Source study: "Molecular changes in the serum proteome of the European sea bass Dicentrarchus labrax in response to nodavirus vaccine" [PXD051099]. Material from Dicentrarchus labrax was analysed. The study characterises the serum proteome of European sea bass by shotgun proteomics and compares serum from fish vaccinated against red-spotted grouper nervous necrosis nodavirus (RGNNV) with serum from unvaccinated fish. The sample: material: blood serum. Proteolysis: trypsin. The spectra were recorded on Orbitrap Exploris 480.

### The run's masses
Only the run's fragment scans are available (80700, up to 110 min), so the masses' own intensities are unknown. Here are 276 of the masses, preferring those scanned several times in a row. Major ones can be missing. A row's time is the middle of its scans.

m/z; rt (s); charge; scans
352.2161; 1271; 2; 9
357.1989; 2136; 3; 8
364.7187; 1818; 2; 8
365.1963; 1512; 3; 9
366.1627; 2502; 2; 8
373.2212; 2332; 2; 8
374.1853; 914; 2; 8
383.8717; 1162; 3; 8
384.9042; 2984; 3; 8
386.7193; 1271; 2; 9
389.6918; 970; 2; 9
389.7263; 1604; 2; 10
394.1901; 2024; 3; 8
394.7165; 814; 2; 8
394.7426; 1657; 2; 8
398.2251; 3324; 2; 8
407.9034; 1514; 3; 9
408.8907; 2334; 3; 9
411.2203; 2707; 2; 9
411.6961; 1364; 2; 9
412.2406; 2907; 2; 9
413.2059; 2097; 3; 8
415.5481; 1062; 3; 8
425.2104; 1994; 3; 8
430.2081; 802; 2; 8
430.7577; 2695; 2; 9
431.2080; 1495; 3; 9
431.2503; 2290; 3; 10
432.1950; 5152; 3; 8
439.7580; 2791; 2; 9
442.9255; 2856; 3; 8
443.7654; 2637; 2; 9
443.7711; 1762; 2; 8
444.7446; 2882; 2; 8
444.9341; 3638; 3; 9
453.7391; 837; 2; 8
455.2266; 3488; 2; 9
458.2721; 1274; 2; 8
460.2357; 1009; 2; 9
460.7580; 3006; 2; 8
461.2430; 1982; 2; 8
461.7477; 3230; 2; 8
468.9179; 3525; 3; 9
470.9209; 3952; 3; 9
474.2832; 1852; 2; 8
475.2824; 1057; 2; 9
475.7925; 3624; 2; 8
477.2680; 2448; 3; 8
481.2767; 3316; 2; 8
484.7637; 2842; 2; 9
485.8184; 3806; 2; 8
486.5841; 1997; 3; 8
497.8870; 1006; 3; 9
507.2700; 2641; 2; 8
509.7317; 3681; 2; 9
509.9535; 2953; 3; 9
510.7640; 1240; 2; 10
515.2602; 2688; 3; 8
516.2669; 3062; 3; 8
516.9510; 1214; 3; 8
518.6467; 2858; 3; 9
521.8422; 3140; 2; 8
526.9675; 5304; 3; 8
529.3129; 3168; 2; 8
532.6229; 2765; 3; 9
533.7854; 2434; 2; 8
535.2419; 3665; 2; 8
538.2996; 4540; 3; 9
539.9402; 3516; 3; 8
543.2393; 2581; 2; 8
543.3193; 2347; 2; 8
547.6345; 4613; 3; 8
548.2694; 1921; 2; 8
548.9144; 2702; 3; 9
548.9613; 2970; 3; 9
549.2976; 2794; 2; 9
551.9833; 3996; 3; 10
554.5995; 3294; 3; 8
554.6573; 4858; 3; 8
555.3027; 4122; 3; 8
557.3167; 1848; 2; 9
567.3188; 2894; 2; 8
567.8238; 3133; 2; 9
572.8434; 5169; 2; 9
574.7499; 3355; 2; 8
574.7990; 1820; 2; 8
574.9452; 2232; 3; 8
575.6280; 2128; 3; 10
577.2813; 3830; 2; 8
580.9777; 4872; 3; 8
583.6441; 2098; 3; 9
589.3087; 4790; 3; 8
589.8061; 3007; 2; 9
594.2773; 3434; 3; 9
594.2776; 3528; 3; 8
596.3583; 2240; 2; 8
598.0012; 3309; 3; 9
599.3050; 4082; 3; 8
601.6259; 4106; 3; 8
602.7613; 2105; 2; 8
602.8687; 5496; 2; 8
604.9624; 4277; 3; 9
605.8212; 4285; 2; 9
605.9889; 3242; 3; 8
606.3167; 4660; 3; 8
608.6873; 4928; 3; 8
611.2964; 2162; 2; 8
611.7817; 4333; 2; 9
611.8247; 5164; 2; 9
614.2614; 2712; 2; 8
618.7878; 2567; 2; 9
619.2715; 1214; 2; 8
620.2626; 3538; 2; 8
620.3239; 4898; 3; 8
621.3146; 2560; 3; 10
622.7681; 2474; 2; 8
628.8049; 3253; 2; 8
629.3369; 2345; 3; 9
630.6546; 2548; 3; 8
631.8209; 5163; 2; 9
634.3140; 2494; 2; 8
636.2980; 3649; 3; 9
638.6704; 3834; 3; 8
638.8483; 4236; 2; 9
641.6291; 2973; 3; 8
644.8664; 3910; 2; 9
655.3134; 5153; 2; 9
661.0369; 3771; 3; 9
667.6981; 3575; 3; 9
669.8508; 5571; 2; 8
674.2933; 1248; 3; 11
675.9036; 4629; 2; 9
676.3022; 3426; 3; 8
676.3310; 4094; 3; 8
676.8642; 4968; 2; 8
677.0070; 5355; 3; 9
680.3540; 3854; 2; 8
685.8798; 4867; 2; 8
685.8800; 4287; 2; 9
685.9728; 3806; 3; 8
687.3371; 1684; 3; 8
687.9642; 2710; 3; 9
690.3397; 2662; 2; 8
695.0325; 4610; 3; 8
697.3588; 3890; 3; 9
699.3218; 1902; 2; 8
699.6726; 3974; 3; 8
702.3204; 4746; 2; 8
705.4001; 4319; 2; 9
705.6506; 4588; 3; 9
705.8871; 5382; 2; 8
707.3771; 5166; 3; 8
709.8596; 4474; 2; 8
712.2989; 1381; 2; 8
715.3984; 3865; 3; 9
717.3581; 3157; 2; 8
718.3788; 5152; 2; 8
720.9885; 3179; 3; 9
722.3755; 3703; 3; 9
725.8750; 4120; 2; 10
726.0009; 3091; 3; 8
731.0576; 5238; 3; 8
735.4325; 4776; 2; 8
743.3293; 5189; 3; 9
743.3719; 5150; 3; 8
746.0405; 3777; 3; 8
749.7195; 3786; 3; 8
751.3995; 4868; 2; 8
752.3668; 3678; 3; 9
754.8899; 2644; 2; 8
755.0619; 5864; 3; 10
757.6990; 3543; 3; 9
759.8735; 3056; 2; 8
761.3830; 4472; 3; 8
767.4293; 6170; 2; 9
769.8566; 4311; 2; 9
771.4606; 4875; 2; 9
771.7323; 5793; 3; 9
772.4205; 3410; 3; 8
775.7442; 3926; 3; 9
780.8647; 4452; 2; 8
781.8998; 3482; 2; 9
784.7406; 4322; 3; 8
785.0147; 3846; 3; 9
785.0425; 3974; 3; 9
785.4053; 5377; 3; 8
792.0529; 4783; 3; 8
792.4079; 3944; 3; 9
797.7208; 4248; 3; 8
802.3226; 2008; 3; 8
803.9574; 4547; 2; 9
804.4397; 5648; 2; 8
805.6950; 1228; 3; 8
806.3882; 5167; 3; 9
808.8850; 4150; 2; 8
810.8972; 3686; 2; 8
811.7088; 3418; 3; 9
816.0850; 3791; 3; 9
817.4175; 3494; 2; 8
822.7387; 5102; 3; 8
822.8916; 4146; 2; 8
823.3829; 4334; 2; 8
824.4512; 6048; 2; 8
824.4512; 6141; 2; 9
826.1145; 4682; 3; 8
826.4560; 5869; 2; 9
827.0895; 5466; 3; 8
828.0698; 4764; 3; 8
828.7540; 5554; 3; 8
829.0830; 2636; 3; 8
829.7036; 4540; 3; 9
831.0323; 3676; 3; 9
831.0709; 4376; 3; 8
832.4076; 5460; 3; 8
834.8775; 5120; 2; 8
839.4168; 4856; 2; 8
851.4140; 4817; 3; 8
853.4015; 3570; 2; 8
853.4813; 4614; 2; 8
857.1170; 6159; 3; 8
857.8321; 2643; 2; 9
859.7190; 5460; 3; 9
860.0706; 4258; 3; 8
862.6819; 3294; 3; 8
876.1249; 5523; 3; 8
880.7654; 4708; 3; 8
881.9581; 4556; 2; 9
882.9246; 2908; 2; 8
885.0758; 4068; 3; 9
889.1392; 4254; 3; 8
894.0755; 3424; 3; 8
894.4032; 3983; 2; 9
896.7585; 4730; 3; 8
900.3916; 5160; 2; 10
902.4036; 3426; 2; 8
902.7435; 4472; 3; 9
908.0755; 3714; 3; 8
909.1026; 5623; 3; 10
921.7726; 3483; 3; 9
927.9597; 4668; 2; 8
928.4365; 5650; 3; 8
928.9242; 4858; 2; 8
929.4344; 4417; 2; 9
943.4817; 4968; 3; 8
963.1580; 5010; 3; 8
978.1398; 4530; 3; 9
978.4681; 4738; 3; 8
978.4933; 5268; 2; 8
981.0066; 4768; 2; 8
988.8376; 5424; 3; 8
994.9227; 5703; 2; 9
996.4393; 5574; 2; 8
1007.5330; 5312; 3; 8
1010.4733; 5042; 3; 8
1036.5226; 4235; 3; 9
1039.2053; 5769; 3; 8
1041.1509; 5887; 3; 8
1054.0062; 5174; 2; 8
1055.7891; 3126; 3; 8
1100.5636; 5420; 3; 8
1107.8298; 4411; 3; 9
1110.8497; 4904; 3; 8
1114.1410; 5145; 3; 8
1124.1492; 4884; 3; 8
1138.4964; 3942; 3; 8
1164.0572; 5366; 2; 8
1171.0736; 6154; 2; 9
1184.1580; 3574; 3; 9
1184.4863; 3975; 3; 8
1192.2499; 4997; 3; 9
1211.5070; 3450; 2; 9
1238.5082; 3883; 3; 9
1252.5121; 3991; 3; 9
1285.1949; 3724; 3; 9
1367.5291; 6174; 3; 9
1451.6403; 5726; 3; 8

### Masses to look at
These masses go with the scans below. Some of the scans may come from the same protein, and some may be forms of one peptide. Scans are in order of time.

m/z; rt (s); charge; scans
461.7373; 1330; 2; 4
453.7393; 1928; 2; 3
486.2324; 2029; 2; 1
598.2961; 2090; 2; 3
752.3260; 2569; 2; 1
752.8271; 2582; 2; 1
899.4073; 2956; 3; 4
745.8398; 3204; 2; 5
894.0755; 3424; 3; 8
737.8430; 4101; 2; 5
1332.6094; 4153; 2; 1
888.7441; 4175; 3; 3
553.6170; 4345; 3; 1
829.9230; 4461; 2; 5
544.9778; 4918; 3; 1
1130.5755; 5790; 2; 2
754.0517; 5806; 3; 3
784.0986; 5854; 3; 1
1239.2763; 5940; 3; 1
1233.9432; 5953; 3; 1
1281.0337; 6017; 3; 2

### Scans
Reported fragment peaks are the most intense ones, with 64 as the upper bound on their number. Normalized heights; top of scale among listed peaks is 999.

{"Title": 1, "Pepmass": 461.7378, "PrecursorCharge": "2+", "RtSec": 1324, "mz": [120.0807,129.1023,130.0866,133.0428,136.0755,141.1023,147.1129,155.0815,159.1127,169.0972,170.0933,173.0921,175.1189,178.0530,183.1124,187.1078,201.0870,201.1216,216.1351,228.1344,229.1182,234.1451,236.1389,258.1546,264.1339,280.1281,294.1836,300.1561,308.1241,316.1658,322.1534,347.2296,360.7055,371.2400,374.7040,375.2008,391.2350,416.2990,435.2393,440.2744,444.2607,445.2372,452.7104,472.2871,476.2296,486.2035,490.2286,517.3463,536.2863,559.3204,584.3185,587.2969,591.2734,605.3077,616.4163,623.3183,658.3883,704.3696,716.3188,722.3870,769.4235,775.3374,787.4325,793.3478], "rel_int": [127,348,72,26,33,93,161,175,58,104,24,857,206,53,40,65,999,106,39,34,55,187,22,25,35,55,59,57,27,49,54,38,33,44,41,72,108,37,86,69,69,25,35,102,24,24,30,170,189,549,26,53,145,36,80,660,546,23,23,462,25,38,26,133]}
Proposed peptides:
1. AEVSTLM(+15.99)R - 0.99
Source protein: Vitellogenin domain-containing protein (apobb.1, A0A8C4GX89)
Fragment assignments:
175.1189: y1
322.1534: y2
435.2393: y3
536.2863: y4
623.3183: y5
722.3870: y6
201.0870: b2
300.1561: b3
258.1546: y2-64
371.2400: y3-64
472.2871: y4-64
559.3204: y5-64
605.3077: y5-18
658.3883: y6-64
704.3696: y6-18
787.4325: y7-64
173.0921: a2
159.1127: internal VS-28
169.0972: internal VS-18
187.1078: internal VS
201.1216: internal EV-28
229.1182: internal EV

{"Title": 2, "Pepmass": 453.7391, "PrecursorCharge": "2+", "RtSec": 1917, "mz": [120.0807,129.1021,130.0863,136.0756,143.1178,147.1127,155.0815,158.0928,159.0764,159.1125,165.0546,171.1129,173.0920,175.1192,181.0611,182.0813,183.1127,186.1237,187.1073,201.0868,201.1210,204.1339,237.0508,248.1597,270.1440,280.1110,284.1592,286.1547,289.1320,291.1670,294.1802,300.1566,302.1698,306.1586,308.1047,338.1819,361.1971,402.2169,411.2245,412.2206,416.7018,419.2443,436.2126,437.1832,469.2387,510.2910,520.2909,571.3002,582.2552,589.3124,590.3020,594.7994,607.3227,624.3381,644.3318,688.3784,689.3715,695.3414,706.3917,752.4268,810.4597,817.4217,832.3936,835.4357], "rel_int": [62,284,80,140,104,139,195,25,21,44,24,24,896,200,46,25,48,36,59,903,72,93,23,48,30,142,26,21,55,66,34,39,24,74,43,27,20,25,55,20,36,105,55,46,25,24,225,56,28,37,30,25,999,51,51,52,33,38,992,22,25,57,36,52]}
Against scan 1, the neutral mass is about 16.00 Da lighter. The peaks in common include scan 1's b2, b3 and y1. Shifted by that mass: scan 1's y2 to 306.1586, y3 to 419.2443, y4 to 520.2909, y5 to 607.3227, y6 to 706.3917.
Proposed peptides:
1. AEVSTLMR - 0.99
Source protein: Vitellogenin domain-containing protein (apobb.1, A0A8C4GX89)
Fragment assignments:
175.1192: y1
306.1586: y2
419.2443: y3
520.2909: y4
607.3227: y5
706.3917: y6
835.4357: y7
201.0868: b2
300.1566: b3
158.0928: y1-17
289.1320: y2-17
402.2169: y3-17
589.3124: y5-18
590.3020: y5-17
688.3784: y6-18
689.3715: y6-17
817.4217: y7-18
173.0920: a2
159.1125: internal VS-28
187.1073: internal VS
284.1592: internal STL-18
302.1698: internal STL
Likely interfering peptide: NM(+15.99)DDIKNVYTK, 3+, precursor 452.89. Ions: y1 147.1127, y2 248.1597, y3 411.2245, y4 510.2910, y5 624.3381, y6 752.4268

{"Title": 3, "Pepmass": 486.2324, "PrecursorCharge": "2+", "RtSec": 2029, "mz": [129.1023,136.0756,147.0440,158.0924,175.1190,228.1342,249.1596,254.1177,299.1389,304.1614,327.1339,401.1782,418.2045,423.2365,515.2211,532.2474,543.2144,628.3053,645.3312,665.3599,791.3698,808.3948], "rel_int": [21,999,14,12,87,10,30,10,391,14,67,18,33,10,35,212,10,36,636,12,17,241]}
Proposed peptides:
1. YYLNNER - 0.99
Source protein: Vitellogenin domain-containing protein (apobb.1, A0A8C4GX89)
Fragment assignments:
175.1190: y1
304.1614: y2
418.2045: y3
532.2474: y4
645.3312: y5
808.3948: y6
327.1339: b2
158.0924: y1-17
401.1782: y3-17
515.2211: y4-17
628.3053: y5-17
791.3698: y6-17
299.1389: a2
228.1342: internal LN
136.0756: immonium Y

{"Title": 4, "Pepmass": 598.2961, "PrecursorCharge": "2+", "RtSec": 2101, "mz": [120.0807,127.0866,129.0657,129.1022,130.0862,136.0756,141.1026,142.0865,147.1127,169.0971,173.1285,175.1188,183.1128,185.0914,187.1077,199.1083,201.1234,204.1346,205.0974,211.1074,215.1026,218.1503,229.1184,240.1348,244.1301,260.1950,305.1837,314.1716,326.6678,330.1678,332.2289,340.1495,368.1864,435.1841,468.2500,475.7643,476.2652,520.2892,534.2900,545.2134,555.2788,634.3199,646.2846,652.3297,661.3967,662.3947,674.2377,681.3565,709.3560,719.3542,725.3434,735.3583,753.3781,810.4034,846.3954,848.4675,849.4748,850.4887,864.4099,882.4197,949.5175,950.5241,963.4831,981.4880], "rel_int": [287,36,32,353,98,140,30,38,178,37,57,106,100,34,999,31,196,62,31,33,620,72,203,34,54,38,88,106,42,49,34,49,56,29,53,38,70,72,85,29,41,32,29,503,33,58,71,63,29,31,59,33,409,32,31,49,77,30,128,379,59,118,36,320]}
Proposed peptides:
1. DVVETPSYSAK - 0.99
Source protein: Vitellogenin domain-containing protein (apobb.1, A0A8C4GX89)
Fragment assignments:
147.1127: y1
218.1503: y2
305.1837: y3
468.2500: y4
555.2788: y5
652.3297: y6
326.6678: y6^2
753.3781: y7
882.4197: y8
981.4880: y9
215.1026: b2
314.1716: b3
129.1022: y1-18
130.0862: y1-17
201.1234: y2-17
634.3199: y6-18
368.1864: y7-18^2
864.4099: y8-18
963.4831: y9-18
187.1077: a2
185.0914: internal PS
199.1083: internal TP
211.1074: internal VE-18
229.1184: internal VE
330.1678: internal VET
435.1841: internal PSYS
136.0756: immonium Y

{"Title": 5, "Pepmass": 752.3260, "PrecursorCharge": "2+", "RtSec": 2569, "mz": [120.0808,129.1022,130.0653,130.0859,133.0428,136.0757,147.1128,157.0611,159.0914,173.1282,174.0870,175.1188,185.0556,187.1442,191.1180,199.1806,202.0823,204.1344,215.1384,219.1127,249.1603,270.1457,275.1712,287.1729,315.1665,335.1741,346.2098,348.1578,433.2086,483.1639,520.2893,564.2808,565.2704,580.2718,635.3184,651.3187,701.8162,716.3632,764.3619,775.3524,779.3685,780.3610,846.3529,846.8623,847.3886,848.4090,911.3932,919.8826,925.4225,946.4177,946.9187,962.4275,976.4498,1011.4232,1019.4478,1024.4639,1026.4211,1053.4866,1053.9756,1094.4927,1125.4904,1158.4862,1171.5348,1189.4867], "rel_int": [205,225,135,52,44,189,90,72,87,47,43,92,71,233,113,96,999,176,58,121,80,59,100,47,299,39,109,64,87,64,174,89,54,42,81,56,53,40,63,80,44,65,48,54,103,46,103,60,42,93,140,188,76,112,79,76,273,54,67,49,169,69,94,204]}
Proposed peptides:
1. SNLYDM(+15.99)EASMAAGK - 0.90
2. SNLYDMEASM(+15.99)AAGK - 0.10
Source protein: Vitellogenin domain-containing protein (apobb.1, A0A8C4GX89)
Fragment assignments, assuming the first:
147.1128: y1
204.1344: y2
275.1712: y3
346.2098: y4
564.2808: y6
635.3184: y7
764.3619: y8
911.3932: y9
1026.4211: y10
1189.4867: y11
202.0823: b2
315.1665: b3
129.1022: y1-18
130.0859: y1-17
962.4275: y10-64
1125.4904: y11-64
185.0556: b2-17
174.0870: a2
287.1729: a3
136.0757: immonium Y

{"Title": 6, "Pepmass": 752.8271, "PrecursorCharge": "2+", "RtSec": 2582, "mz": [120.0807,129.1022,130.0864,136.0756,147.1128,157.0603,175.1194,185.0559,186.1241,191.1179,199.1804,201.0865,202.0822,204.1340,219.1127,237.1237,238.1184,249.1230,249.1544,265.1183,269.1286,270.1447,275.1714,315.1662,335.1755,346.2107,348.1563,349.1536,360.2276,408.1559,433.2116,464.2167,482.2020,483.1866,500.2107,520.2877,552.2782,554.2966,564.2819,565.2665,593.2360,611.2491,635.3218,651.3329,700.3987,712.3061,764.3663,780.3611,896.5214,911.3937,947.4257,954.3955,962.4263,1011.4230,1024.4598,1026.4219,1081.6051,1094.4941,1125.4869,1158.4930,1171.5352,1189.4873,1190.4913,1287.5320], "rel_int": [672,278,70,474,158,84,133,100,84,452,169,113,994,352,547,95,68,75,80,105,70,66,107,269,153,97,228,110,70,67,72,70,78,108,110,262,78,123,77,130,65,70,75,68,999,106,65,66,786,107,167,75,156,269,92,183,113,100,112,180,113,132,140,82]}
Proposed peptides:
1. SNLYDM(+15.99)EASMAAGK picked at isotope +1 - 0.99
Source protein: Vitellogenin domain-containing protein (apobb.1, A0A8C4GX89)
Fragment assignments:
147.1128: y1
204.1340: y2
275.1714: y3
346.2107: y4
564.2819: y6
635.3218: y7
764.3663: y8
911.3937: y9
1026.4219: y10
1189.4873: y11
202.0822: b2
315.1662: b3
129.1022: y1-18
130.0864: y1-17
186.1241: y2-18
962.4263: y10-64
1125.4869: y11-64
185.0559: b2-17
136.0756: immonium Y
1190.4913: y11+i

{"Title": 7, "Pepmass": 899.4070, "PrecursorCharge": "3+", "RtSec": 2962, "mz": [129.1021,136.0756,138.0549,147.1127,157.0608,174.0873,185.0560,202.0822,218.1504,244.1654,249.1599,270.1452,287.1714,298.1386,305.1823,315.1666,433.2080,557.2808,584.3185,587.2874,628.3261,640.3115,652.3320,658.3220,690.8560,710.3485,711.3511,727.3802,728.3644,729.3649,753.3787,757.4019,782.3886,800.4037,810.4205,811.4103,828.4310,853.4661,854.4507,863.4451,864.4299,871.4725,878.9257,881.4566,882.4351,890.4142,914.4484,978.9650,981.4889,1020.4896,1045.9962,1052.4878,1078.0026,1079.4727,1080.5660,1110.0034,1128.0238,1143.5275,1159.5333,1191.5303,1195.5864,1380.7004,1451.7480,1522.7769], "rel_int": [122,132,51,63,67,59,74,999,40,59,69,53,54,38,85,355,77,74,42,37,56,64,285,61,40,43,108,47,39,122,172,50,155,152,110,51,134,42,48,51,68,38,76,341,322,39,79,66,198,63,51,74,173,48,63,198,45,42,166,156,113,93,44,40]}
Relative to scan 5, the neutral mass is about 1192.56 Da heavier. Recurring here: scan 5's b2, b3 and y1.
Proposed peptides:
1. SNLYDM(+15.99)EASM(+15.99)AAGKDVVETPSYSAK - 0.99
Source protein: Vitellogenin domain-containing protein (apobb.1, A0A8C4GX89)
Fragment assignments:
147.1127: y1
218.1504: y2
305.1823: y3
652.3320: y6
753.3787: y7
981.4889: y9
1080.5660: y10
1195.5864: y11
1380.7004: y13
690.8560: y13^2
1451.7480: y14
1522.7769: y15
878.9257: y17^2
914.4484: y18^2
978.9650: y19^2
1052.4878: y20^2
1110.0034: y21^2
1191.5303: y22^2
202.0822: b2
315.1666: b3
129.1021: y1-18
1020.4896: y20-64^2
1078.0026: y21-64^2
1159.5333: y22-64^2
185.0560: b2-17
298.1386: b3-17
174.0873: a2
287.1714: a3
136.0756: immonium Y

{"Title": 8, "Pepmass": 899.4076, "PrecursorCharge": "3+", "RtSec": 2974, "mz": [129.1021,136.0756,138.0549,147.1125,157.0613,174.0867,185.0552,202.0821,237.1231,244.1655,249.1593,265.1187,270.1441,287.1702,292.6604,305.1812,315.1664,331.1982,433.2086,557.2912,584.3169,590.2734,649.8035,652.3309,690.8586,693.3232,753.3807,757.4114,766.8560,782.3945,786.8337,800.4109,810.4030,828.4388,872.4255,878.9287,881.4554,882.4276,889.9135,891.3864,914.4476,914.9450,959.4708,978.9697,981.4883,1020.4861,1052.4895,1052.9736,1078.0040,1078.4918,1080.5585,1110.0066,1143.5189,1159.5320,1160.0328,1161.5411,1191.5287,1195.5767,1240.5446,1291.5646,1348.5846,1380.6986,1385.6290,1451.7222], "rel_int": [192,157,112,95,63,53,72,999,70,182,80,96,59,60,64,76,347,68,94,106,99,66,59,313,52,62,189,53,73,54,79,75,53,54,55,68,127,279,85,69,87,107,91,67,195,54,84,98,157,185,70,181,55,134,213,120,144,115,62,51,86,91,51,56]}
Same precursor as scan 7 and at about the same time. Recurring here: that scan's y13^2, y14, y17^2, y18^2, y19^2, y20^2, y21^2 and y22^2.
Proposed peptides:
1. SNLYDM(+15.99)EASM(+15.99)AAGKDVVETPSYSAK - 0.99
Source protein: Vitellogenin domain-containing protein (apobb.1, A0A8C4GX89)
Fragment assignments:
147.1125: y1
305.1812: y3
652.3309: y6
753.3807: y7
882.4276: y8
981.4883: y9
1080.5585: y10
1195.5767: y11
1380.6986: y13
690.8586: y13^2
1451.7222: y14
878.9287: y17^2
914.4476: y18^2
978.9697: y19^2
1052.4895: y20^2
1110.0066: y21^2
1191.5287: y22^2
202.0821: b2
315.1664: b3
129.1021: y1-18
433.2086: y8-17^2
1020.4861: y20-64^2
1078.0040: y21-64^2
1159.5320: y22-64^2
185.0552: b2-17
174.0867: a2
287.1702: a3
136.0756: immonium Y
914.9450: y18^2+i
1160.0328: y22-64^2+i

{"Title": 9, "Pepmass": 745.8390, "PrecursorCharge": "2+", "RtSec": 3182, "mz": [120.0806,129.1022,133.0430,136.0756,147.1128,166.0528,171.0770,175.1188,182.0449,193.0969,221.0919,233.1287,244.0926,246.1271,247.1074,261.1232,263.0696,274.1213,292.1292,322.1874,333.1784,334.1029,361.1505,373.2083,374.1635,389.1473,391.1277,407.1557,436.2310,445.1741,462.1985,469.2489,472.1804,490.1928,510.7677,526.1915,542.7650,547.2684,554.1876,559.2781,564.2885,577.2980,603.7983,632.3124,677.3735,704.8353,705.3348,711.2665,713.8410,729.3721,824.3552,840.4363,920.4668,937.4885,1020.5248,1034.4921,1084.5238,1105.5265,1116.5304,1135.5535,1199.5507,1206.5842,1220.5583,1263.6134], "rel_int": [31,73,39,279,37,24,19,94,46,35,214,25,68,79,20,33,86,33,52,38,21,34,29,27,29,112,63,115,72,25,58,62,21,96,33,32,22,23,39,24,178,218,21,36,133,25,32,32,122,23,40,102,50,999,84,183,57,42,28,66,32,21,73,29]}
Proposed peptides:
1. YGADM(+15.99)PYIQNFR - 0.99
Source protein: Vitellogenin domain-containing protein (apobb.1, A0A8C4GX89)
Fragment assignments:
175.1188: y1
322.1874: y2
436.2310: y3
564.2885: y4
677.3735: y5
840.4363: y6
937.4885: y7
469.2489: y7^2
1084.5238: y8
542.7650: y8^2
1199.5507: y9
221.0919: b2
292.1292: b3
407.1557: b4
554.1876: b5
920.4668: y7-17
1020.5248: y8-64
510.7677: y8-64^2
1135.5535: y9-64
1206.5842: y10-64
1263.6134: y11-64
274.1213: b3-18
389.1473: b4-18
490.1928: b5-64
193.0969: a2
713.8410: precursor-64^2
233.1287: internal PY-28
244.0926: internal GAD
261.1232: internal PY
263.0696: internal DM(+15.99)
391.1277: internal GADM(+15.99)
120.0806: immonium F
136.0756: immonium Y

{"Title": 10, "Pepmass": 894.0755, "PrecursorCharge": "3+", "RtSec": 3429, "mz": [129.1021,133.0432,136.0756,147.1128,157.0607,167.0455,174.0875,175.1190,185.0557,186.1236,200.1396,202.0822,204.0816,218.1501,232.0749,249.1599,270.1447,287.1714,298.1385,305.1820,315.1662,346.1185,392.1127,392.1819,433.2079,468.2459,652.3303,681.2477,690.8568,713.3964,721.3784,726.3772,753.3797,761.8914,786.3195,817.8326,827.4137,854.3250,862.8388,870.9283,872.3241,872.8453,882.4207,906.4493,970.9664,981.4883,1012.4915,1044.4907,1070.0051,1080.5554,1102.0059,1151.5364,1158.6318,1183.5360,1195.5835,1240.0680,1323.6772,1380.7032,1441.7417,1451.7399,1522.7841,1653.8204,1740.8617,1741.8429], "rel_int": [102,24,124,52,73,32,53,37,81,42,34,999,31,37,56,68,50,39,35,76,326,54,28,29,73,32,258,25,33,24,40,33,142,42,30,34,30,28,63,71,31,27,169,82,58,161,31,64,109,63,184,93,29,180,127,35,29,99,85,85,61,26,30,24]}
Relative to scan 7, the neutral mass is about 15.99 Da lighter. Recurring here: that scan's y7, y9, y10, y11, y13, y13^2, y14 and y15. Shifted by that mass, divided by the ion's charge: that scan's y17^2 to 870.9283, y18^2 to 906.4493, y19^2 to 970.9664, y20^2 to 1044.4907, y21^2 to 1102.0059.
Proposed peptides:
1. SNLYDM(+15.99)EASMAAGKDVVETPSYSAK - 0.99
Source protein: Vitellogenin domain-containing protein (apobb.1, A0A8C4GX89)
Fragment assignments:
147.1128: y1
218.1501: y2
305.1820: y3
468.2459: y4
652.3303: y6
753.3797: y7
882.4207: y8
981.4883: y9
1080.5554: y10
1195.5835: y11
1323.6772: y12
1380.7032: y13
690.8568: y13^2
1451.7399: y14
726.3772: y14^2
1522.7841: y15
761.8914: y15^2
1653.8204: y16
827.4137: y16^2
1740.8617: y17
870.9283: y17^2
906.4493: y18^2
970.9664: y19^2
1044.4907: y20^2
1102.0059: y21^2
1183.5360: y22^2
1240.0680: y23^2
202.0822: b2
315.1662: b3
129.1021: y1-18
200.1396: y2-18
1012.4915: y20-64^2
1070.0051: y21-64^2
1151.5364: y22-64^2
185.0557: b2-17
298.1385: b3-17
174.0875: a2
287.1714: a3
186.1236: internal GK
392.1127: internal DM(+15.99)E
392.1819: internal LYD
136.0756: immonium Y

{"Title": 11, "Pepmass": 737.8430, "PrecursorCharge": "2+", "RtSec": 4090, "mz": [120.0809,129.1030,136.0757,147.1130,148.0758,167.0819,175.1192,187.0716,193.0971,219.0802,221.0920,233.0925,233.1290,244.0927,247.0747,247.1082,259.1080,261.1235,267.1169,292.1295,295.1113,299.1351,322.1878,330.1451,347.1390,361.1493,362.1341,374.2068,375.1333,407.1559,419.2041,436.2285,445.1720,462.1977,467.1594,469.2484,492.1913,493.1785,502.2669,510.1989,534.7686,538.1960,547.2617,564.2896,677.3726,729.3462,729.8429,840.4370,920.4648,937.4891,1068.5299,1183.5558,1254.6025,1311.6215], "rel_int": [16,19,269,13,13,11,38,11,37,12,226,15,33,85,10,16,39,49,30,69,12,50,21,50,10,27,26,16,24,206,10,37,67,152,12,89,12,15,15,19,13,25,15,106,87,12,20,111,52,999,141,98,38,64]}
Against scan 9, the neutral mass is about 15.99 Da lighter. Shared peaks include scan 9's y1, y2, y3, y4, y5, y6, y7 and y7^2. Moved by the same mass, divided by the ion's charge: scan 9's b5 to 538.1960, y8 to 1068.5299, y8^2 to 534.7686, y9 to 1183.5558.
Proposed peptides:
1. YGADMPYIQNFR - 0.99
Source protein: Vitellogenin domain-containing protein (apobb.1, A0A8C4GX89)
Fragment assignments:
175.1192: y1
322.1878: y2
436.2285: y3
564.2896: y4
677.3726: y5
840.4370: y6
937.4891: y7
469.2484: y7^2
1068.5299: y8
534.7686: y8^2
1183.5558: y9
1254.6025: y10
1311.6215: y11
221.0920: b2
292.1295: b3
407.1559: b4
538.1960: b5
419.2041: y3-17
547.2617: y4-17
920.4648: y7-17
193.0971: a2
510.1989: a5
187.0716: internal AD
219.0802: internal DM-28
233.1290: internal PY-28
244.0927: internal GAD
247.0747: internal DM
261.1235: internal PY
374.2068: internal PYI
375.1333: internal GADM
502.2669: internal PYIQ
120.0809: immonium F
136.0757: immonium Y

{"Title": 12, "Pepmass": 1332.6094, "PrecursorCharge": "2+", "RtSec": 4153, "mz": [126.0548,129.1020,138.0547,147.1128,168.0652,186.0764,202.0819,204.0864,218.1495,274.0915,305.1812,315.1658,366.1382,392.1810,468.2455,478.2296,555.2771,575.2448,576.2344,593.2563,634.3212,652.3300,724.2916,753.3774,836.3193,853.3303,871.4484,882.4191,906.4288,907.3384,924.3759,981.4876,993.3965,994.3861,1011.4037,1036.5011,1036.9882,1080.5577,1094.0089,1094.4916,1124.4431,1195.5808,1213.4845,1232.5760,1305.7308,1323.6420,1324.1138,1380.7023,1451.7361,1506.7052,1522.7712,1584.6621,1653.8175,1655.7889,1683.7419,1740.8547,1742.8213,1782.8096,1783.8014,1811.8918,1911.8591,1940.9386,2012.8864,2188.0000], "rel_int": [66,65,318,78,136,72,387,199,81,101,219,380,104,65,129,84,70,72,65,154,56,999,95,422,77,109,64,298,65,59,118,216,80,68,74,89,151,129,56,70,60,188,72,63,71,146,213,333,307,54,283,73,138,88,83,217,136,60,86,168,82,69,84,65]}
Relative to scan 10, this peptide measures about 16.00 Da lighter. Shared peaks include scan 10's y9, y10, y11, y13, y14, y15, y16 and y17. Moved by the same mass, divided by the ion's charge: that scan's y21^2 to 1094.0089.
Proposed peptides:
1. SNLYDMEASMAAGKDVVETPSYSAK - 0.99
Source protein: Vitellogenin domain-containing protein (apobb.1, A0A8C4GX89)
Fragment assignments:
147.1128: y1
218.1495: y2
305.1812: y3
468.2455: y4
555.2771: y5
652.3300: y6
753.3774: y7
882.4191: y8
981.4876: y9
1080.5577: y10
1195.5808: y11
1380.7023: y13
1451.7361: y14
1522.7712: y15
1653.8175: y16
1740.8547: y17
1811.8918: y18
1940.9386: y19
1094.0089: y21^2
202.0819: b2
315.1658: b3
478.2296: b4
593.2563: b5
724.2916: b6
853.3303: b7
924.3759: b8
1011.4037: b9
1213.4845: b11
1584.6621: b15
1683.7419: b16
1782.8096: b17
1911.8591: b18
2012.8864: b19
129.1020: y1-18
634.3212: y6-18
575.2448: b5-18
576.2344: b5-17
836.3193: b7-17
907.3384: b8-17
993.3965: b9-18
994.3861: b9-17
1124.4431: b10-18
1324.1138: precursor-17^2
392.1810: internal LYD
1783.8014: b17+i

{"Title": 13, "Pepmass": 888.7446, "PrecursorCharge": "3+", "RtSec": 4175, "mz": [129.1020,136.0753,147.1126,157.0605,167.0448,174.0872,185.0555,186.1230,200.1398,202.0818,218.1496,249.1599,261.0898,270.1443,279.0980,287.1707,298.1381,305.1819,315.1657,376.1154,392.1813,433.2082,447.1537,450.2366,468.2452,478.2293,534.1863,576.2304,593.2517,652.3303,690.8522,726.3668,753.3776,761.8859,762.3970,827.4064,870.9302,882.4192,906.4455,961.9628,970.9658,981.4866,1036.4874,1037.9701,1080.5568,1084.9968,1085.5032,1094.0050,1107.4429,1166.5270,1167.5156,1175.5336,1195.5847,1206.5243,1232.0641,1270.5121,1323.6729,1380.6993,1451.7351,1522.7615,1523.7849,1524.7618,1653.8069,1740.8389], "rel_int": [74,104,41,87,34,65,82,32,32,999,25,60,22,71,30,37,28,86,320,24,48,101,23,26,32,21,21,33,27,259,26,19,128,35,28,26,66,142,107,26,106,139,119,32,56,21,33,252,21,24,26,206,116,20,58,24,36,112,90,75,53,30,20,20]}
The same neutral mass as scan 12, in a different charge state and at about the same time. Shared peaks include that scan's y10, y11, y13, y14, y15, y16, y17 and y21^2.
Proposed peptides:
1. SNLYDMEASMAAGKDVVETPSYSAK - 0.99
Source protein: Vitellogenin domain-containing protein (apobb.1, A0A8C4GX89)
Fragment assignments:
147.1126: y1
218.1496: y2
305.1819: y3
468.2452: y4
652.3303: y6
753.3776: y7
882.4192: y8
981.4866: y9
1080.5568: y10
1195.5847: y11
1323.6729: y12
1380.6993: y13
690.8522: y13^2
1451.7351: y14
726.3668: y14^2
1522.7615: y15
761.8859: y15^2
1653.8069: y16
827.4064: y16^2
1740.8389: y17
870.9302: y17^2
906.4455: y18^2
970.9658: y19^2
1036.4874: y20^2
1094.0050: y21^2
1175.5336: y22^2
1232.0641: y23^2
202.0818: b2
315.1657: b3
478.2293: b4
593.2517: b5
129.1020: y1-18
200.1398: y2-18
450.2366: y4-18
961.9628: y19-18^2
1084.9968: y21-18^2
1166.5270: y22-18^2
185.0555: b2-17
298.1381: b3-17
576.2304: b5-17
174.0872: a2
287.1707: a3
186.1230: internal GK
261.0898: internal ME
279.0980: internal YD
376.1154: internal DME
392.1813: internal LYD
447.1537: internal DMEA
136.0753: immonium Y
1085.5032: y21-18^2+i

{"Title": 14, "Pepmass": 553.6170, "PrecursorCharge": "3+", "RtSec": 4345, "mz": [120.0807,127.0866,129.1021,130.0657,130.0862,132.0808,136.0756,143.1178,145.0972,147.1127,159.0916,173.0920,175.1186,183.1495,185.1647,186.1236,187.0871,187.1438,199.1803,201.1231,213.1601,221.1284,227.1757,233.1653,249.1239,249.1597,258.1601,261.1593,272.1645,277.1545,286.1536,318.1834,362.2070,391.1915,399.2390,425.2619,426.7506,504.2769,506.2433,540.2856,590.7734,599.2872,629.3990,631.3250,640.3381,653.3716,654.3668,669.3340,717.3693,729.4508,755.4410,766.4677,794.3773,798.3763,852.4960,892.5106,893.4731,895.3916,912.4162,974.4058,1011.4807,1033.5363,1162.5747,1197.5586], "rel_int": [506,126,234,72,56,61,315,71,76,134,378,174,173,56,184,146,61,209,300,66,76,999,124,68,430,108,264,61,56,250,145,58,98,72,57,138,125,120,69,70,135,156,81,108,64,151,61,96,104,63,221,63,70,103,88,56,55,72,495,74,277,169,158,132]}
Proposed peptides:
1. TFLVWVNEEDHLR picked at isotope +1 - 0.90
Source protein: creatine kinase (ckma, A0A8C4GJ74)
Fragment assignments:
175.1186: y1
425.2619: y3
540.2856: y4
669.3340: y5
798.3763: y6
912.4162: y7
1011.4807: y8
506.2433: y8^2
1197.5586: y9
599.2872: y9^2
249.1239: b2
362.2070: b3
895.3916: y7-17
590.7734: y9-17^2
221.1284: a2
185.1647: internal LV-28
213.1601: internal LV
233.1653: internal FL-28
258.1601: internal VW-28
261.1593: internal FL
286.1536: internal VW
399.2390: internal LVW
120.0807: immonium F
159.0916: immonium W

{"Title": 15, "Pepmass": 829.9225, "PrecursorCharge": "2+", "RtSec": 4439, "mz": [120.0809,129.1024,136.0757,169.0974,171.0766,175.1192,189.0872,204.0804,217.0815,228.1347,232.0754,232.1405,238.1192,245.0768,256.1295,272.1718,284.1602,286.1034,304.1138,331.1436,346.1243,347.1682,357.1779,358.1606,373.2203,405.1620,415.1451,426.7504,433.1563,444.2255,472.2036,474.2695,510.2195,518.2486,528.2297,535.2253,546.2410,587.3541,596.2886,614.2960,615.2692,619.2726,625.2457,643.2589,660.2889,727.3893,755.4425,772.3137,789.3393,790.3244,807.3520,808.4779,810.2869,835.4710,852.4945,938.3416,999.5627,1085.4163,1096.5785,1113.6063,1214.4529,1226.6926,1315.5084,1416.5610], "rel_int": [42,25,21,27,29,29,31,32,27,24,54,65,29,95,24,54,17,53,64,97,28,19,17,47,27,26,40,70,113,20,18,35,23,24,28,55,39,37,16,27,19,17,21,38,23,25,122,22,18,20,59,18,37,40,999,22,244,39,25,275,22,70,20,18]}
Proposed peptides:
1. STDELNFPPALTTPR - 0.99
Source protein: Vitellogenin domain-containing protein (apobb.1, A0A8C4GX89)
Fragment assignments:
175.1192: y1
272.1718: y2
373.2203: y3
474.2695: y4
587.3541: y5
755.4425: y7
852.4945: y8
426.7504: y8^2
999.5627: y9
1113.6063: y10
1226.6926: y11
189.0872: b2
304.1138: b3
433.1563: b4
546.2410: b5
660.2889: b6
807.3520: b7
835.4710: y8-17
1096.5785: y10-17
171.0766: b2-18
286.1034: b3-18
415.1451: b4-18
528.2297: b5-18
643.2589: b6-17
789.3393: b7-18
790.3244: b7-17
405.1620: a4
518.2486: a5
169.0974: internal PA
217.0815: internal TD
228.1347: internal LN
245.0768: internal DE
346.1243: internal TDE
357.1779: internal ELN
358.1606: internal DEL
472.2036: internal DELN
120.0809: immonium F

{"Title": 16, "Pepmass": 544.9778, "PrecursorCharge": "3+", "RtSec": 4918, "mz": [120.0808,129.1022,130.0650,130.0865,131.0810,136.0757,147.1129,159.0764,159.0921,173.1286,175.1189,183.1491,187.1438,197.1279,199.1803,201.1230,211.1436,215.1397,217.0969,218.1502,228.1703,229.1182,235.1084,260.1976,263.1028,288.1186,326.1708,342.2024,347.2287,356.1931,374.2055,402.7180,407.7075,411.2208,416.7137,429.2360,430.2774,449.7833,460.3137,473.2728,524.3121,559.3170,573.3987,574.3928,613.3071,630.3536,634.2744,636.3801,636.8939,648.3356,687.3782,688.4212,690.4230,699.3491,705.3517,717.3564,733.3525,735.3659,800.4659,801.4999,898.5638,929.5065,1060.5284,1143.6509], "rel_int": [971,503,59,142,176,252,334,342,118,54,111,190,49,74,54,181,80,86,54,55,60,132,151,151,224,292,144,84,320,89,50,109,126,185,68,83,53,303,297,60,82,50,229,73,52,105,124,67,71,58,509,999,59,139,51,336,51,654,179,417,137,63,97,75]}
Proposed peptides:
1. FDVKGTSPLDILSIK - 0.99
Source protein: Vitellogenin domain-containing protein (apobb.1, A0A8C4GX89)
Fragment assignments:
147.1129: y1
260.1976: y2
347.2287: y3
460.3137: y4
573.3987: y5
688.4212: y6
801.4999: y7
898.5638: y8
449.7833: y8^2
1143.6509: y11
636.3801: y12^2
263.1028: b2
648.3356: b6
735.3659: b7
416.7137: b8^2
1060.5284: b10
687.3782: b13^2
129.1022: y1-18
130.0865: y1-17
717.3564: b7-18
407.7075: b8-18^2
235.1084: a2
173.1286: internal LS-28
183.1491: internal PL-28
201.1230: internal LS
211.1436: internal PL
228.1703: internal VK
229.1182: internal LD
326.1708: internal PLD
342.2024: internal LDI
374.2055: internal KGTS
429.2360: internal DILS
120.0808: immonium F
Likely interfering peptide: SAEIGAEALAR, 2+, precursor 544.29. Ions: b2 159.0764, y1 175.1189, b3 288.1186, y4 430.2774, y5 559.3170, y6 630.3536, y8 800.4659, y9 929.5065

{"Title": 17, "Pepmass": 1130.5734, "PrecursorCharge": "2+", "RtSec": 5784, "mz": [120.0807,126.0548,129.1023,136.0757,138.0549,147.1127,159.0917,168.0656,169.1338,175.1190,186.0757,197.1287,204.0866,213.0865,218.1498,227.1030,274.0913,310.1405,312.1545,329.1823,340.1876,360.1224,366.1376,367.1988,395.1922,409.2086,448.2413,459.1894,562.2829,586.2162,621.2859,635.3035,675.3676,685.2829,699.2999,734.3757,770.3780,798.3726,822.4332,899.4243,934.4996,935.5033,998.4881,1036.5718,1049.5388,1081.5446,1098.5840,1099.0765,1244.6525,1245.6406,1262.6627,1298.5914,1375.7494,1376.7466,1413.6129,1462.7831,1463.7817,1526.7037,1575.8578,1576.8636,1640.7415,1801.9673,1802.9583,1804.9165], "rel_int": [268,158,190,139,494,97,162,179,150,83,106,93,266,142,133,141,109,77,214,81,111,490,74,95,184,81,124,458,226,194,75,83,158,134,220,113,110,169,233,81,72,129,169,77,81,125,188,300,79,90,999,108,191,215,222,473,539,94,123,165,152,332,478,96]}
Proposed peptides:
1. VPDM(+15.99)PEISLPETLFLNTEAK - 0.99
Source protein: Vitellogenin domain-containing protein (apobb.1, A0A8C4GX89)
Fragment assignments:
147.1127: y1
218.1498: y2
448.2413: y4
562.2829: y5
675.3676: y6
822.4332: y7
935.5033: y8
1036.5718: y9
1262.6627: y11
1375.7494: y12
1462.7831: y13
1575.8578: y14
1801.9673: y16
197.1287: b2
312.1545: b3
459.1894: b4
685.2829: b6
798.3726: b7
998.4881: b9
129.1023: y1-18
329.1823: y3-18
1244.6525: y11-18
1245.6406: y11-17
395.1922: b4-64
621.2859: b6-64
734.3757: b7-64
169.1338: a2
770.3780: a7
213.0865: internal PD
227.1030: internal PE
340.1876: internal PEI
360.1224: internal PDM(+15.99)
586.2162: internal PDM(+15.99)PE
699.2999: internal PDM(+15.99)PEI
120.0807: immonium F
1376.7466: y12+i
1463.7817: y13+i
1576.8636: y14+i
1802.9583: y16+i

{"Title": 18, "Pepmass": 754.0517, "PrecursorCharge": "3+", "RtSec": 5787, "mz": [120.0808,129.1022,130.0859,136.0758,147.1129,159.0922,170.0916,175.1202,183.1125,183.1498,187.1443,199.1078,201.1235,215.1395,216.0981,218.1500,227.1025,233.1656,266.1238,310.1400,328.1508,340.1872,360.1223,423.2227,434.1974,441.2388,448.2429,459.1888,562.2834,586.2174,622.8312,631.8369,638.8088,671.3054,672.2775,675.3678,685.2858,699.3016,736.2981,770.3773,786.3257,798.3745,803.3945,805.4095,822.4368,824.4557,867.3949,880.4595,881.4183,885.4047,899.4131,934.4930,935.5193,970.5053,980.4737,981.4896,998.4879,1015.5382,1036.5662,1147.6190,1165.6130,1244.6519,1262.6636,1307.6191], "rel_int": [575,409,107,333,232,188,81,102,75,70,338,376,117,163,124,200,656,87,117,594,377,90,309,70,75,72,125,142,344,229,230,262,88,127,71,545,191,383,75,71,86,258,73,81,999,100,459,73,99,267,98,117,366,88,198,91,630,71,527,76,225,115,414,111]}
The same neutral mass as scan 17, in a different charge state and at about the same time. Shared peaks include scan 17's y2, y4, y5, y6, y7, y8, y9 and y11.
Proposed peptides:
1. VPDM(+15.99)PEISLPETLFLNTEAK - 0.95
Source protein: Vitellogenin domain-containing protein (apobb.1, A0A8C4GX89)
Fragment assignments:
147.1129: y1
218.1500: y2
448.2429: y4
562.2834: y5
675.3678: y6
822.4368: y7
935.5193: y8
1036.5662: y9
1165.6130: y10
1262.6636: y11
631.8369: y11^2
459.1888: b4
685.2858: b6
798.3745: b7
885.4047: b8
998.4879: b9
129.1022: y1-18
130.0859: y1-17
201.1235: y2-17
805.4095: y7-17
1244.6519: y11-18
622.8312: y11-18^2
867.3949: b8-18
934.4930: b9-64
980.4737: b9-18
1307.6191: b12-18
770.3773: a7
187.1443: internal TL-28
199.1078: internal PE-28
215.1395: internal TL
216.0981: internal NT
227.1025: internal PE
310.1400: internal PET-18
328.1508: internal PET
340.1872: internal PEI
360.1223: internal PDM(+15.99)
586.2174: internal PDM(+15.99)PE
699.3016: internal PDM(+15.99)PEI
120.0808: immonium F

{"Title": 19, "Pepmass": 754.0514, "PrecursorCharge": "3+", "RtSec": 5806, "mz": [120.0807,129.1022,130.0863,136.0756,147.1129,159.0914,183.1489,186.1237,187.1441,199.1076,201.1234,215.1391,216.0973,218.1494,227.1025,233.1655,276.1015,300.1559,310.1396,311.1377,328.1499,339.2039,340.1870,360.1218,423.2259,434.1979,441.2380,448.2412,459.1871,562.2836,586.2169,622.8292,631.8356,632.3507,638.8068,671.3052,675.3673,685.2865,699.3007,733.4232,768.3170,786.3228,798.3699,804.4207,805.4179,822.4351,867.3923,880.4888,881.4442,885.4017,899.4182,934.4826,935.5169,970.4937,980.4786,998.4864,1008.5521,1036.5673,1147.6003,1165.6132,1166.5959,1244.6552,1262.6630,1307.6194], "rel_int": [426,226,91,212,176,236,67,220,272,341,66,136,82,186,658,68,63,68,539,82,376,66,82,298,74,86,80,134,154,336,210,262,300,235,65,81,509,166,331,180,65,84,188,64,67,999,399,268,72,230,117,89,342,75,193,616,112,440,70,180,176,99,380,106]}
The same neutral mass as scan 17, in a different charge state and at about the same time. Recurring here: that scan's y2, y4, y5, y6, y7, y8, y9 and y11.
Proposed peptides:
1. VPDM(+15.99)PEISLPETLFLNTEAK - 0.95
Source protein: Vitellogenin domain-containing protein (apobb.1, A0A8C4GX89)
Fragment assignments:
147.1129: y1
218.1494: y2
448.2412: y4
562.2836: y5
675.3673: y6
822.4351: y7
935.5169: y8
1036.5673: y9
1165.6132: y10
1262.6630: y11
631.8356: y11^2
459.1871: b4
685.2865: b6
798.3699: b7
885.4017: b8
998.4864: b9
129.1022: y1-18
130.0863: y1-17
201.1234: y2-17
804.4207: y7-18
1147.6003: y10-18
1244.6552: y11-18
622.8292: y11-18^2
867.3923: b8-18
934.4826: b9-64
980.4786: b9-18
1307.6194: b12-18
970.4937: a9
187.1441: internal TL-28
199.1076: internal PE-28
215.1391: internal TL
216.0973: internal NT
227.1025: internal PE
310.1396: internal PET-18
328.1499: internal PET
340.1870: internal PEI
360.1218: internal PDM(+15.99)
441.2380: internal LPET
586.2169: internal PDM(+15.99)PE
699.3007: internal PDM(+15.99)PEI
120.0807: immonium F

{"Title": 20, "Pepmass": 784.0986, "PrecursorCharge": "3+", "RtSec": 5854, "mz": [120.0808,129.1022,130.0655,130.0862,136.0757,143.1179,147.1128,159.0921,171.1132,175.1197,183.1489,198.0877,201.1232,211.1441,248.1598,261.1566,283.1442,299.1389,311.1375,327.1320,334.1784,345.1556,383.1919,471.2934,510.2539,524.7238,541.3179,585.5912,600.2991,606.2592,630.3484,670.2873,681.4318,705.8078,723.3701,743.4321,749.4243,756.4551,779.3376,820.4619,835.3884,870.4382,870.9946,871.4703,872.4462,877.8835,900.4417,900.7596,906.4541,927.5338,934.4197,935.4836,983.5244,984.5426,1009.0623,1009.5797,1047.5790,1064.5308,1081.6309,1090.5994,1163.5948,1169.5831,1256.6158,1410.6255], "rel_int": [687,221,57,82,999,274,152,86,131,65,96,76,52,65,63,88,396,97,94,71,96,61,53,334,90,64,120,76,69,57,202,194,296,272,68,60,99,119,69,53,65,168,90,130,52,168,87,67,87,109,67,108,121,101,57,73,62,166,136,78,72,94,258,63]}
Proposed peptides:
1. AVYYLNN(+0.98)ERFTIAIPLPLGGK - 0.55
2. AVYYLN(+0.98)NERFTIAIPLPLGGK - 0.35
Source protein: Vitellogenin domain-containing protein (apobb.1, A0A8C4GX89)
Fragment assignments, assuming the first:
147.1128: y1
261.1566: y3
471.2934: y5
681.4318: y7
756.4551: y14^2
870.9946: y16^2
927.5338: y17^2
1009.0623: y18^2
1090.5994: y19^2
171.1132: b2
334.1784: b3
129.1022: y1-18
130.0862: y1-17
143.1179: a2
183.1489: internal IP-28
211.1441: internal IP
120.0808: immonium F
136.0757: immonium Y

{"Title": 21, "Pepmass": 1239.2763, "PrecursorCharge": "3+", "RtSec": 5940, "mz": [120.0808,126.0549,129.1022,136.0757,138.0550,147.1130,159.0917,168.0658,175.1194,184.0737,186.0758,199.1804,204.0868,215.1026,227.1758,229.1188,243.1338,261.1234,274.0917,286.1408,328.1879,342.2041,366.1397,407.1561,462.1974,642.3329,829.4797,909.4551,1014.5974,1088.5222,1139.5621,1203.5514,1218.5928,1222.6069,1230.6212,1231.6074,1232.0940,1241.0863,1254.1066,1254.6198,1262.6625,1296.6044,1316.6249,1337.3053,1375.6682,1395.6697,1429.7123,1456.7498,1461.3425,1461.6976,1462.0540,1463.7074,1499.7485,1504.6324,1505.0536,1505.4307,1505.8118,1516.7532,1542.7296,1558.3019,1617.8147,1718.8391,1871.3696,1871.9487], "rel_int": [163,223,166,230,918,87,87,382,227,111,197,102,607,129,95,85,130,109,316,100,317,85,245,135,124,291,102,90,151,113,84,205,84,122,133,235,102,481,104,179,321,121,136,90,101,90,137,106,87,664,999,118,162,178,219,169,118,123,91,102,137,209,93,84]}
Proposed peptides:
1. YGADMPYIQNFRVPDM(+15.99)PEISLPETLFLNTEAK - 0.35
2. YGADM(+15.99)PYIQNFRVPDMPEISLPETLFLNTEAK - 0.20
3. something unlisted - 0.45
Source protein: Vitellogenin domain-containing protein (apobb.1, A0A8C4GX89), if the peptide is right
Fragment assignments, assuming the first:
147.1130: y1
1262.6625: y11
407.1561: b4
129.1022: y1-18
1218.5928: b21-18^2
120.0808: immonium F
136.0757: immonium Y

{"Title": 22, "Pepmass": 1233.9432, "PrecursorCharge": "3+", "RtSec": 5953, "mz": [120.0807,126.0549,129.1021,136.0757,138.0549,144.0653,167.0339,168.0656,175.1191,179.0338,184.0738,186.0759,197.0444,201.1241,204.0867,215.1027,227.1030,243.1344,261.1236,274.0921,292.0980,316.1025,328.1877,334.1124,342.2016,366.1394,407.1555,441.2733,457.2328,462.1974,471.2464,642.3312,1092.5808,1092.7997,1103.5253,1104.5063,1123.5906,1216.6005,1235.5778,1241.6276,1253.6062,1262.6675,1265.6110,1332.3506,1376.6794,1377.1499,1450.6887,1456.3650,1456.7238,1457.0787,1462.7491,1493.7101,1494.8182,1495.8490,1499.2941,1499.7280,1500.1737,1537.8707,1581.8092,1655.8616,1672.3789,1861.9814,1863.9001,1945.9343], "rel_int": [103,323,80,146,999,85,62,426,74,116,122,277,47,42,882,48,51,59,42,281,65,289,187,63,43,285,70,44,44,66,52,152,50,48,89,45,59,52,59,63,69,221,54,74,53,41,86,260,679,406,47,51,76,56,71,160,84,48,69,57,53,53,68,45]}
Proposed peptides:
1. YGADMPYIQNFRVPDMPEISLPETLFLNTEAK - 0.60
2. something unlisted - 0.40
Source protein: Vitellogenin domain-containing protein (apobb.1, A0A8C4GX89), if the peptide is right
Fragment assignments:
1262.6675: y11
1581.8092: y27^2
407.1555: b4
129.1021: y1-18
201.1241: y2-17
120.0807: immonium F
136.0757: immonium Y

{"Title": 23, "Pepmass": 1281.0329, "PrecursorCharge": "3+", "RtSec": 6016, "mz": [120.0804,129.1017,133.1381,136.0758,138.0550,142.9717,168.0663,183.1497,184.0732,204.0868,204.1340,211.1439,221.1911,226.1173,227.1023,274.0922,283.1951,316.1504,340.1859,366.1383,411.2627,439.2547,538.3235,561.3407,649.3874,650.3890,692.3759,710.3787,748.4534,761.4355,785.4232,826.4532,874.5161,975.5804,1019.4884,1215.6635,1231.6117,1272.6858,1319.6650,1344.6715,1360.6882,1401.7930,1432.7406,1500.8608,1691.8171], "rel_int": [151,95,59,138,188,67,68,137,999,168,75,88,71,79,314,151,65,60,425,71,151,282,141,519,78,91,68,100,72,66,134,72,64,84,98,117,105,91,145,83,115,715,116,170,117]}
Proposed peptides:
1. MSLPQFGLEIVSM(+15.99)EIPIPELVVPESLTLSIPLFGK picked at isotope +1 - 0.20
2. M(+15.99)SLPQFGLEIVSMEIPIPELVVPESLTLSIPLFGK picked at isotope +1 - 0.20
3. MSLP(+15.99)QFGLEIVSMEIPIPELVVPESLTLSIPLFGK picked at isotope +1 - 0.15
4. something unlisted - 0.45
Source protein: Vitellogenin domain-containing protein (apobb.1, A0A8C4GX89), if the peptide is right
Fragment assignments, assuming the first:
204.1340: y2
561.3407: y5
975.5804: y9
1401.7930: y13
1500.8608: y14
1691.8171: b15
129.1017: y1-18
340.1859: internal EIP
439.2547: internal PELV
538.3235: internal PELVV
649.3874: internal PIPELV
120.0804: immonium F
650.3890: internal PIPELV+i

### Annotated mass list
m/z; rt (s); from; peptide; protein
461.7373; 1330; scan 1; AEVSTLM(+15.99)R; apobb.1
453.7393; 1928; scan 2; AEVSTLMR; apobb.1
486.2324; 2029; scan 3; YYLNNER; apobb.1
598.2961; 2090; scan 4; DVVETPSYSAK; apobb.1
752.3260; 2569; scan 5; SNLYDM(+15.99)EASMAAGK (site uncertain); apobb.1
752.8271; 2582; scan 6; SNLYDM(+15.99)EASMAAGK picked at isotope +1; apobb.1
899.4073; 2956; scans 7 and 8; SNLYDM(+15.99)EASM(+15.99)AAGKDVVETPSYSAK; apobb.1
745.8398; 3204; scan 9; YGADM(+15.99)PYIQNFR; apobb.1
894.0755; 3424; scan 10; SNLYDM(+15.99)EASMAAGKDVVETPSYSAK; apobb.1
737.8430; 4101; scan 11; YGADMPYIQNFR; apobb.1
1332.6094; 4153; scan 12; SNLYDMEASMAAGKDVVETPSYSAK; apobb.1
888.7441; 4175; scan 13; SNLYDMEASMAAGKDVVETPSYSAK; apobb.1
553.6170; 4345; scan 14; TFLVWVNEEDHLR picked at isotope +1; ckma
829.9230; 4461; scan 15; STDELNFPPALTTPR; apobb.1
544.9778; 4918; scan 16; FDVKGTSPLDILSIK; apobb.1
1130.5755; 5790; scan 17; VPDM(+15.99)PEISLPETLFLNTEAK; apobb.1
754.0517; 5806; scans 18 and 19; VPDM(+15.99)PEISLPETLFLNTEAK; apobb.1
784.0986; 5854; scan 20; AVYYLNN(+0.98)ERFTIAIPLPLGGK (site uncertain); apobb.1
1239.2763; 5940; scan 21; YGADMPYIQNFRVPDM(+15.99)PEISLPETLFLNTEAK (only a guess); apobb.1, if the peptide is right
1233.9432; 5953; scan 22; YGADMPYIQNFRVPDMPEISLPETLFLNTEAK (uncertain); apobb.1, if the peptide is right
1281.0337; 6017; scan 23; MSLPQFGLEIVSM(+15.99)EIPIPELVVPESLTLSIPLFGK picked at isotope +1 (only a guess); apobb.1, if the peptide is right

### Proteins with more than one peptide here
- Scans 1, 2, 3, 4, 5, 6, 7, 8, 9, 10, 11, 12, 13, 15, 16, 17, 18, 19 and 20: 10 peptides of Vitellogenin domain-containing protein (apobb.1, A0A8C4GX89). These scans cover residues 1206-1273 and 1309-1356 of its 3807 residues. Scans 21, 22 and 23 may belong here too.